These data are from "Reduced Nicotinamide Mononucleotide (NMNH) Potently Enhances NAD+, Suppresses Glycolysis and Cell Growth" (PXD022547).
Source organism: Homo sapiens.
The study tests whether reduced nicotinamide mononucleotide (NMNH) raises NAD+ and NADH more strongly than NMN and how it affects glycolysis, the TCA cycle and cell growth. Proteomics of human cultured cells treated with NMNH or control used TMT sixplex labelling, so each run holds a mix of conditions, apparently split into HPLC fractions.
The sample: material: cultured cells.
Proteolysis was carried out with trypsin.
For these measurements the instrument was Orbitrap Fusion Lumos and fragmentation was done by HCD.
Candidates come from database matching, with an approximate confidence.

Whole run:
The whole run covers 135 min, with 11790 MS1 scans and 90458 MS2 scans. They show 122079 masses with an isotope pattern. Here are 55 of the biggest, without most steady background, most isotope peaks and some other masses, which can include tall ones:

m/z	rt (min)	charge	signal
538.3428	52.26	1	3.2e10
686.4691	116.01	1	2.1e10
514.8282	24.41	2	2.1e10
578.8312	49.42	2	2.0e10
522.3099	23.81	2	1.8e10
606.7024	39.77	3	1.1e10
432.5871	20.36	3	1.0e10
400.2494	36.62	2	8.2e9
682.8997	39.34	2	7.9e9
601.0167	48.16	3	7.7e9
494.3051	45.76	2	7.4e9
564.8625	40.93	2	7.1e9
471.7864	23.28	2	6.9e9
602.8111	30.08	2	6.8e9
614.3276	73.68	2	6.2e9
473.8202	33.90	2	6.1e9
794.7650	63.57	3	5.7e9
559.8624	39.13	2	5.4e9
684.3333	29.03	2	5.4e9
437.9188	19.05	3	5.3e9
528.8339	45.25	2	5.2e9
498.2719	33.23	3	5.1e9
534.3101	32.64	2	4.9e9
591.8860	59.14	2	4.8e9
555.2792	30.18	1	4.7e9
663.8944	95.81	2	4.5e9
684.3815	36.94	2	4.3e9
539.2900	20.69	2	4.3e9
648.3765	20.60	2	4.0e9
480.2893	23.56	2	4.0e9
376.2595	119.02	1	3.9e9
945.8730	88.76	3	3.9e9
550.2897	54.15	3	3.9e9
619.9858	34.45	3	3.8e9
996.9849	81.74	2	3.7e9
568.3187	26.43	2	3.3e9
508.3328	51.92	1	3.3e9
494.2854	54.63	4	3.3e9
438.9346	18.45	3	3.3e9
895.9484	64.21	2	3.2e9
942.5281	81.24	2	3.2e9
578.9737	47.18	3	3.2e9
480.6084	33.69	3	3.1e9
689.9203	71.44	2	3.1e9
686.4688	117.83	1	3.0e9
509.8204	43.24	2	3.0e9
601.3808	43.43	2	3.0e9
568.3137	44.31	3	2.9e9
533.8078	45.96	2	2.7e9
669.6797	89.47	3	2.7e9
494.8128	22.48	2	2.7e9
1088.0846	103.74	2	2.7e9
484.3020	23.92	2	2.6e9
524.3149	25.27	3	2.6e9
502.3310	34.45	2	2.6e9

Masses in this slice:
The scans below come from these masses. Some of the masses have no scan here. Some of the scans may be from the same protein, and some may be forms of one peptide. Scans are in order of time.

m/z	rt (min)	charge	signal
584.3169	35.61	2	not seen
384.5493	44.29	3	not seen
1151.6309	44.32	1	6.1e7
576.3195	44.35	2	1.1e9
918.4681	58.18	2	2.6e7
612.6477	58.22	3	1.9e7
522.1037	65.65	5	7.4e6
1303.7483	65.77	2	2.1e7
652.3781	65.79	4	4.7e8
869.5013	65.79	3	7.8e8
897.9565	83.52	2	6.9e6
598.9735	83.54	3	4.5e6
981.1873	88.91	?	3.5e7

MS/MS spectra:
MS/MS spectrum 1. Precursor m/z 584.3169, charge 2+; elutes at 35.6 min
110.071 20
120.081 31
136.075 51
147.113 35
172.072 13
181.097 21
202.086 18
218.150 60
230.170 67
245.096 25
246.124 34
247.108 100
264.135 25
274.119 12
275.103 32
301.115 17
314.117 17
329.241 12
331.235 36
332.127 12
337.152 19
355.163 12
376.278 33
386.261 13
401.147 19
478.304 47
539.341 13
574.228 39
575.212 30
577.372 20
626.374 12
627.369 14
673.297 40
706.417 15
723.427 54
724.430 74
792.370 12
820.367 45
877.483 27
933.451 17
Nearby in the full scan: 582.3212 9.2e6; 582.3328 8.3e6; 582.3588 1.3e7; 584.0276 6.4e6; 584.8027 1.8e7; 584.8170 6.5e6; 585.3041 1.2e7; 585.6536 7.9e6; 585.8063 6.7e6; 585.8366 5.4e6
What each peak is:
- 376.278: y(1) +K(+229.16)
- 539.341: y(2) +Y
- 626.374: y(3) +S
- 723.427: y(4) +P
- 245.096: b(2) +M(+15.99)P
- 332.127: b(3) +S
- 792.370: b(7)
- 181.097: b(2)-CH4SO
- 314.117: b(3)-H2O
- 136.075: imm. Y
- 230.170: cleaved tag
Proposed peptide: M(+15.99)PSLPSYK(+229.16), probability 95%
Protein: Transketolase (TKT, P29401)

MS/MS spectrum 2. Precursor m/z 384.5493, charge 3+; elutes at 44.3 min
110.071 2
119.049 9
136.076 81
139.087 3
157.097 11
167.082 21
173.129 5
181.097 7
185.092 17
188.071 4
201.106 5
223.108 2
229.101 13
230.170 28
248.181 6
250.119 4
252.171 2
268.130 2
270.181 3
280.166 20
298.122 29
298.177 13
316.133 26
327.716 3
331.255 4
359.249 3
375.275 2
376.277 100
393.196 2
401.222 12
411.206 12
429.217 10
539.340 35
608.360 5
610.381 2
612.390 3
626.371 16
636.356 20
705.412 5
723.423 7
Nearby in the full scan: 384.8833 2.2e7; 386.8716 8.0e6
Against scan 1, the neutral mass is about 15.99 Da lighter. Recurring here: that scan's y(1), y(2), y(3) and y(4). Moved by the same mass: that scan's b(2) to 229.101, b(3) to 316.133.
What each peak is:
- 376.277: y(1) +K(+229.16)
- 539.340: y(2) +Y
- 626.371: y(3) +S
- 723.423: y(4) +P
- 229.101: b(2) +MP
- 316.133: b(3) +S
- 429.217: b(4) +L
- 359.249: y(1)-NH3
- 608.360: y(3)-H2O
- 705.412: y(4)-H2O
- 298.122: b(3)-H2O
- 411.206: b(4)-H2O
- 201.106: a(2)
- 401.222: a(4)
- 157.097: internal-PS-CO
- 167.082: internal-PS-H2O
- 185.092: internal-PS
- 280.166: internal-PSL-H2O
- 298.177: internal-PSL
- 136.076: imm. Y
- 230.170: cleaved tag
Proposed peptide: MPSLPSYK(+229.16), probability 99%
Protein: Transketolase (TKT, P29401)

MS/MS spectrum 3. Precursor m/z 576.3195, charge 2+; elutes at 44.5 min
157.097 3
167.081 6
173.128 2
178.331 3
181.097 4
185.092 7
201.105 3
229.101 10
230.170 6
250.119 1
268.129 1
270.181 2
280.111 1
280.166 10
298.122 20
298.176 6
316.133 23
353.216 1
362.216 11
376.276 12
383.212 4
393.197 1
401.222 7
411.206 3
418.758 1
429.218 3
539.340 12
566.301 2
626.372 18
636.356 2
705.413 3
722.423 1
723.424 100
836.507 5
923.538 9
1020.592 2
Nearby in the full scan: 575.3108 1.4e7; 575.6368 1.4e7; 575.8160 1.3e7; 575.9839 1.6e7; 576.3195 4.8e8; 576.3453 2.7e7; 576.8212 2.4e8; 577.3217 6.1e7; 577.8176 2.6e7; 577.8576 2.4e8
The same neutral mass as scan 2, in a different charge state and at about the same time. Shared peaks include scan 2's b(2), b(3), b(4), y(1), y(2), y(3) and y(4).
What each peak is:
- 376.276: y(1) +K(+229.16)
- 539.340: y(2) +Y
- 626.372: y(3) +S
- 723.424: y(4) +P
- 362.216: y(4)^2
- 836.507: y(5) +L
- 418.758: y(5)^2
- 923.538: y(6) +S
- 1020.592: y(7) +P
- 229.101: b(2) +MP
- 316.133: b(3) +S
- 429.218: b(4) +L
- 705.413: y(4)-H2O
- 298.122: b(3)-H2O
- 411.206: b(4)-H2O
- 201.105: a(2)
- 401.222: a(4)
- 157.097: internal-PS-CO
- 167.081: internal-PS-H2O
- 185.092: internal-PS
- 280.166: internal-PSL-H2O
- 298.176: internal-PSL
- 230.170: cleaved tag
Proposed peptide: MPSLPSYK(+229.16), probability 99%
Protein: Transketolase (TKT, P29401)

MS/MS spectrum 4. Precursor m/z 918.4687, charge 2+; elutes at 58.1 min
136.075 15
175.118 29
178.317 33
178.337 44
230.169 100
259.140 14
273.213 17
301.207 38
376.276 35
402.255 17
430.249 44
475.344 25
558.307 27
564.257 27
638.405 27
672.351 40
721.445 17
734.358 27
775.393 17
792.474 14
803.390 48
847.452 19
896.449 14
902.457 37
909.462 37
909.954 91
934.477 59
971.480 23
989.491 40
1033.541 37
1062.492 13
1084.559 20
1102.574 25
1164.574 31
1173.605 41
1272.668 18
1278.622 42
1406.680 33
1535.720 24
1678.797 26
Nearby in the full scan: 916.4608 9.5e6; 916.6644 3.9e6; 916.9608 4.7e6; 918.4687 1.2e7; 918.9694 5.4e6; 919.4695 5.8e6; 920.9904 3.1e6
What each peak is:
- 175.118: y(1) +R
- 564.257: y(5)
- 734.358: y(7) +AV
- 847.452: y(8) +I
- 934.477: y(9) +S
- 1033.541: y(10) +V
- 1164.574: y(11) +M
- 1278.622: y(12) +N
- 1406.680: y(13) +Q
- 1535.720: y(14) +E
- 301.207: b(1) +(+229.16)-A
- 430.249: b(2) +E
- 558.307: b(3) +Q
- 672.351: b(4) +N
- 803.390: b(5) +M
- 902.457: b(6) +V
- 989.491: b(7) +S
- 1102.574: b(8) +I
- 1173.605: b(9) +A
- 1272.668: b(10) +V
- 259.140: y(2)-NH3
- 971.480: b(7)-H2O
- 1084.559: b(8)-H2O
- 273.213: a(1)
- 402.255: a(2)
- 775.393: a(5)
- 909.462: precursor-H2O^2
- 909.954: precursor-NH3^2
- 230.169: cleaved tag
Proposed peptide: (+229.16)-AEQNMVSIAVGC(+57.02)ATR, probability 99%
Protein: Transketolase (TKT, P29401)

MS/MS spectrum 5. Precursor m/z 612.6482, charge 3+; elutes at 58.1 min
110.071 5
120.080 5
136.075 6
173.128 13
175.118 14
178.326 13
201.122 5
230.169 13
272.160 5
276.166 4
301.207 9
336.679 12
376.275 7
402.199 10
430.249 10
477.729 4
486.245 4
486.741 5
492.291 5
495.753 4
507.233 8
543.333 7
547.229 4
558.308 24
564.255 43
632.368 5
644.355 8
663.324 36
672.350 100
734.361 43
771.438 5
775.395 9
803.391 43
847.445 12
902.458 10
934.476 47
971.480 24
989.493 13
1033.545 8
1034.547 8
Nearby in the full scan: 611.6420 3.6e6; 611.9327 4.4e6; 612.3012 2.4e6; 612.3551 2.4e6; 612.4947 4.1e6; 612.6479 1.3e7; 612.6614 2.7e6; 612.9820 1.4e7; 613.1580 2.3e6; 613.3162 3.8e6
Same neutral mass as scan 4, in a different charge state and at about the same time. Shared peaks include that scan's b(6), b(7), y(1), y(5), y(7), y(8), y(9) and y(10).
What each peak is:
- 175.118: y(1) +R
- 276.166: y(2) +T
- 507.233: y(4) +C(+57.02)A
- 564.255: y(5) +G
- 663.324: y(6) +V
- 734.361: y(7) +A
- 847.445: y(8) +I
- 934.476: y(9) +S
- 1033.545: y(10) +V
- 301.207: b(1) +(+229.16)-A
- 430.249: b(2) +E
- 558.308: b(3) +Q
- 672.350: b(4) +N
- 803.391: b(5) +M
- 902.458: b(6) +V
- 989.493: b(7) +S
- 547.229: y(5)-NH3
- 971.480: b(7)-H2O
- 644.355: a(4)
- 775.395: a(5)
- 173.128: internal-SI-CO
- 201.122: internal-SI
- 272.160: internal-SIA
- 230.169: cleaved tag
- 1034.547: y(10) isotope
Proposed peptide: (+229.16)-AEQNMVSIAVGC(+57.02)ATR, probability 99%
Protein: Transketolase (TKT, P29401)

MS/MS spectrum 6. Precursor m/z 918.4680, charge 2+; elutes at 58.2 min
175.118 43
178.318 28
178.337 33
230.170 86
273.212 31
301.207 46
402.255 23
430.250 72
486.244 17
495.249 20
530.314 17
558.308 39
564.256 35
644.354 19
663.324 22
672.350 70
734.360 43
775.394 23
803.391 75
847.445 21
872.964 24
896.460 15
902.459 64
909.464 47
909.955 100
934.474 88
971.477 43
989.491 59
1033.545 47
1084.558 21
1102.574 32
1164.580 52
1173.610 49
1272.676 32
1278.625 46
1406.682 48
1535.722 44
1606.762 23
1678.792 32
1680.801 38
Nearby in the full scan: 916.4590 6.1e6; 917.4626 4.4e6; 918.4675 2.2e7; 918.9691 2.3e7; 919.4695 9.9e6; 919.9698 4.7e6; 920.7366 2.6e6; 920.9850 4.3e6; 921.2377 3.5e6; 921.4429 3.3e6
Same neutral mass as scan 5, in a different charge state and at about the same time. Recurring here: scan 5's b(7), y(1), y(5), y(6), y(7), y(8), y(9) and y(10).
What each peak is:
- 175.118: y(1) +R
- 564.256: y(5)
- 663.324: y(6) +V
- 734.360: y(7) +A
- 847.445: y(8) +I
- 934.474: y(9) +S
- 1033.545: y(10) +V
- 1164.580: y(11) +M
- 1278.625: y(12) +N
- 1406.682: y(13) +Q
- 1535.722: y(14) +E
- 301.207: b(1) +(+229.16)-A
- 430.250: b(2) +E
- 558.308: b(3) +Q
- 672.350: b(4) +N
- 803.391: b(5) +M
- 902.459: b(6) +V
- 989.491: b(7) +S
- 1102.574: b(8) +I
- 1173.610: b(9) +A
- 1272.676: b(10) +V
- 971.477: b(7)-H2O
- 1084.558: b(8)-H2O
- 273.212: a(1)
- 402.255: a(2)
- 530.314: a(3)
- 644.354: a(4)
- 775.394: a(5)
- 909.464: precursor-H2O^2
- 909.955: precursor-NH3^2
- 230.170: cleaved tag
Proposed peptide: (+229.16)-AEQNMVSIAVGC(+57.02)ATR, probability 99%
Protein: Transketolase (TKT, P29401)

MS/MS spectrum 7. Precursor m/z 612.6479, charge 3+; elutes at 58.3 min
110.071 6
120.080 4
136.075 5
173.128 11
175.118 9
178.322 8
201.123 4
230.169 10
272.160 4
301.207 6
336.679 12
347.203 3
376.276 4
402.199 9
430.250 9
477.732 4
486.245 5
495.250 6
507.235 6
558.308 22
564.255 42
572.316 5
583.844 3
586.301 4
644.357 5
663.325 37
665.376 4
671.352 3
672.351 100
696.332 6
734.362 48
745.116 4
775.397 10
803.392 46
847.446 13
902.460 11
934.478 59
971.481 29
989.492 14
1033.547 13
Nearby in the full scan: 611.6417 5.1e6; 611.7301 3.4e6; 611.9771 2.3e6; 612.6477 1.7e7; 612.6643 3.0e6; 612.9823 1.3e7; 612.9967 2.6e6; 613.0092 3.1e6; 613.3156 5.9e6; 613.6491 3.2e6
Same neutral mass as scan 6, at another charge and at about the same time. The peaks in common include that scan's b(7), y(1), y(5), y(6), y(7), y(8), y(9) and y(10).
What each peak is:
- 175.118: y(1) +R
- 347.203: y(3) +AT
- 507.235: y(4) +C(+57.02)
- 564.255: y(5) +G
- 663.325: y(6) +V
- 734.362: y(7) +A
- 847.446: y(8) +I
- 934.478: y(9) +S
- 1033.547: y(10) +V
- 301.207: b(1) +(+229.16)-A
- 430.250: b(2) +E
- 558.308: b(3) +Q
- 672.351: b(4) +N
- 803.392: b(5) +M
- 902.460: b(6) +V
- 989.492: b(7) +S
- 971.481: b(7)-H2O
- 644.357: a(4)
- 775.397: a(5)
- 173.128: internal-SI-CO
- 201.123: internal-SI
- 272.160: internal-SIA
- 230.169: cleaved tag
Proposed peptide: (+229.16)-AEQNMVSIAVGC(+57.02)ATR, probability 99%
Protein: Transketolase (TKT, P29401)

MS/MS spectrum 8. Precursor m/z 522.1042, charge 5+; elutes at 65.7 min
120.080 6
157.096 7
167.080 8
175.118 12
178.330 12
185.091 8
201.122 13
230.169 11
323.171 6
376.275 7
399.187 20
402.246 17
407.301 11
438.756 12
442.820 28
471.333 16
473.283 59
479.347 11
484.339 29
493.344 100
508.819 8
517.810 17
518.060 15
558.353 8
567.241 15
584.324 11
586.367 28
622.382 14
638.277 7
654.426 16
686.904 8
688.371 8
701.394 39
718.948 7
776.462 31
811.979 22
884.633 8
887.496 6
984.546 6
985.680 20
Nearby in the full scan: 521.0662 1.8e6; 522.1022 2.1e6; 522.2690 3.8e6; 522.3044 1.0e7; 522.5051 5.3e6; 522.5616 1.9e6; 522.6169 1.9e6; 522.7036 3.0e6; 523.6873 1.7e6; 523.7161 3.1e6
What each peak is:
- 175.118: y(1) +R
- 402.246: y(3) +NI
- 473.283: y(4) +A
- 586.367: y(5) +I
- 701.394: y(6) +D
- 887.496: y(8) +SV
- 984.546: y(9) +P
- 407.301: b(3)^2 +(+229.16)-K(+229.16)IL
- 884.633: b(4) +A
- 442.820: b(4)^2
- 985.680: b(5) +T
- 493.344: b(5)^2
- 654.426: b(8)^2 +PPQ
- 718.948: b(9)^2 +E
- 776.462: b(10)^2 +D
- 811.979: b(11)^2 +A
- 484.339: b(5)-H2O^2
- 157.096: internal-PS-CO
- 167.080: internal-PS-H2O
- 185.091: internal-PS
- 323.171: internal-PPQ
- 399.187: internal-PSVD
- 567.241: internal-PPQED
- 638.277: internal-PPQEDA
- 230.169: cleaved tag
Proposed peptide: (+229.16)-K(+229.16)ILATPPQEDAPSVDIANIR, probability 99%
Protein: Transketolase (TKT, P29401)

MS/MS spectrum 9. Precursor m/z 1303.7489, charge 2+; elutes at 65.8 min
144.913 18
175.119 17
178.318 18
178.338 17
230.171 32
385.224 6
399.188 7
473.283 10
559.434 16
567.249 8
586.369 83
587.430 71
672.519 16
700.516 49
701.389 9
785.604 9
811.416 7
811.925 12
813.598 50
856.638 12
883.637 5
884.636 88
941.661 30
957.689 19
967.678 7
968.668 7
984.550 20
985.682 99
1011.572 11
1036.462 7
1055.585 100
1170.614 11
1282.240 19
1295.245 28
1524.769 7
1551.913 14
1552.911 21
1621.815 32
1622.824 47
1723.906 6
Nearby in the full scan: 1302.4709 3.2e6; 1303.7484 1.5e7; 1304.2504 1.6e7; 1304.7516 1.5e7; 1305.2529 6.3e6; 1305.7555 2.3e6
The same neutral mass as scan 8, at another charge and at about the same time. The peaks in common include scan 8's b(4), b(5), y(1), y(4), y(5), y(6) and y(9).
What each peak is:
- 175.119: y(1) +R
- 473.283: y(4) +ANI
- 586.369: y(5) +I
- 701.389: y(6) +D
- 984.550: y(9) +PSV
- 1055.585: y(10) +A
- 1170.614: y(11) +D
- 1524.769: y(14) +PQE
- 1621.815: y(15) +P
- 811.416: y(15)^2
- 587.430: b(1) +(+229.16)-K(+229.16)
- 700.516: b(2) +I
- 813.598: b(3) +L
- 884.636: b(4) +A
- 985.682: b(5) +T
- 1551.913: b(10)
- 385.224: y(3)-NH3
- 967.678: b(5)-H2O
- 559.434: a(1)
- 672.519: a(2)
- 785.604: a(3)
- 856.638: a(4)
- 957.689: a(5)
- 1295.245: precursor-NH3^2
- 399.188: internal-PSVD
- 230.171: cleaved tag
- 811.925: y(15)^2 isotope
- 1552.911: b(10) isotope
- 1622.824: y(15) isotope
Proposed peptide: (+229.16)-K(+229.16)ILATPPQEDAPSVDIANIR, probability 99%
Protein: Transketolase (TKT, P29401)

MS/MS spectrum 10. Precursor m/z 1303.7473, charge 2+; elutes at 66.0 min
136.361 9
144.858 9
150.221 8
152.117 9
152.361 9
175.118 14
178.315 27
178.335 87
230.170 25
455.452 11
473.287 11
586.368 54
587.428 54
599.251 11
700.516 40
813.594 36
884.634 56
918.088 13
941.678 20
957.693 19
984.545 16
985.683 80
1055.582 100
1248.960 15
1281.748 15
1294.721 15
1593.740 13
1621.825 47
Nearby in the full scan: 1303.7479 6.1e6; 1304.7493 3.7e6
The same precursor as scan 9 and at about the same time. Shared peaks include scan 9's b(4), b(5), y(1), y(4), y(5), y(9), y(10) and y(15).
What each peak is:
- 175.118: y(1) +R
- 473.287: y(4) +ANI
- 586.368: y(5) +I
- 984.545: y(9)
- 1055.582: y(10) +A
- 1621.825: y(15)
- 587.428: b(1) +(+229.16)-K(+229.16)
- 700.516: b(2) +I
- 813.594: b(3) +L
- 884.634: b(4) +A
- 985.683: b(5) +T
- 957.693: a(5)
- 1294.721: precursor-H2O^2
- 230.170: cleaved tag
Proposed peptide: (+229.16)-K(+229.16)ILATPPQEDAPSVDIANIR, probability 99%
Protein: Transketolase (TKT, P29401)

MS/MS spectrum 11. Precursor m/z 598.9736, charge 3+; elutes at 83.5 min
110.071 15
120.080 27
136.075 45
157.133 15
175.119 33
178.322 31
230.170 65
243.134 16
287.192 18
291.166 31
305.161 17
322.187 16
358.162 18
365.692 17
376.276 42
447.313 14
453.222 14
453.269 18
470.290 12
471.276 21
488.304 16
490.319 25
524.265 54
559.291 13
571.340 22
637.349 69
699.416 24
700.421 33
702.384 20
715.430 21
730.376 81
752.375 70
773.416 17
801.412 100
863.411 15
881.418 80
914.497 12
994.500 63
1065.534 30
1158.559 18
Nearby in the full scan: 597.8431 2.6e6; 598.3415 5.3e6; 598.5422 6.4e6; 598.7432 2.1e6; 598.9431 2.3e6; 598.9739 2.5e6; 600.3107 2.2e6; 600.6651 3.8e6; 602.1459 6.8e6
What each peak is:
- 175.119: y(1) +R
- 322.187: y(2) +F
- 524.265: y(4) +AM
- 637.349: y(5) +L
- 752.375: y(6) +D
- 881.418: y(7) +E
- 994.500: y(8) +L
- 1065.534: y(9) +A
- 287.192: b(1) +(+229.16)-G
- 471.276: b(3) +PS
- 730.376: b(5) +QM
- 801.412: b(6) +A
- 914.497: b(7) +L
- 1158.559: b(9) +ED
- 305.161: y(2)-NH3
- 863.411: y(7)-H2O
- 453.269: b(3)-H2O
- 702.384: a(5)
- 773.416: a(6)
- 243.134: internal-LE
- 358.162: internal-LED
- 120.080: imm. F
- 230.170: cleaved tag
Proposed peptide: (+229.16)-GPSQMALEDLAMFR, probability 99%
Protein: Transketolase (TKT, P29401)

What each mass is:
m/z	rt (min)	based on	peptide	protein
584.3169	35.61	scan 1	M(+15.99)PSLPSYK(+229.16)	TKT
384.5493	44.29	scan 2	MPSLPSYK(+229.16)	TKT
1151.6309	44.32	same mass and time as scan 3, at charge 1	MPSLPSYK(+229.16)	TKT
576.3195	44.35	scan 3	MPSLPSYK(+229.16)	TKT
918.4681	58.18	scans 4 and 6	(+229.16)-AEQNMVSIAVGC(+57.02)ATR	TKT
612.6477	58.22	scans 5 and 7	(+229.16)-AEQNMVSIAVGC(+57.02)ATR	TKT
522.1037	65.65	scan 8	(+229.16)-K(+229.16)ILATPPQEDAPSVDIANIR	TKT
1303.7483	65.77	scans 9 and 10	(+229.16)-K(+229.16)ILATPPQEDAPSVDIANIR	TKT
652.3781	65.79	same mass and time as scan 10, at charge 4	(+229.16)-K(+229.16)ILATPPQEDAPSVDIANIR	TKT
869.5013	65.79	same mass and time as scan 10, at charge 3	(+229.16)-K(+229.16)ILATPPQEDAPSVDIANIR	TKT
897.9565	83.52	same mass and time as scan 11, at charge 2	(+229.16)-GPSQMALEDLAMFR	TKT
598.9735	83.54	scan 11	(+229.16)-GPSQMALEDLAMFR	TKT
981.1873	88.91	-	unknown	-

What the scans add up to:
- Scans 1, 2, 3, 4, 5, 6, 7, 8, 9, 10 and 11: 4 peptides of Transketolase (TKT, P29401). These scans cover residues 283-310, 365-379 and 425-438 of its 623 residues.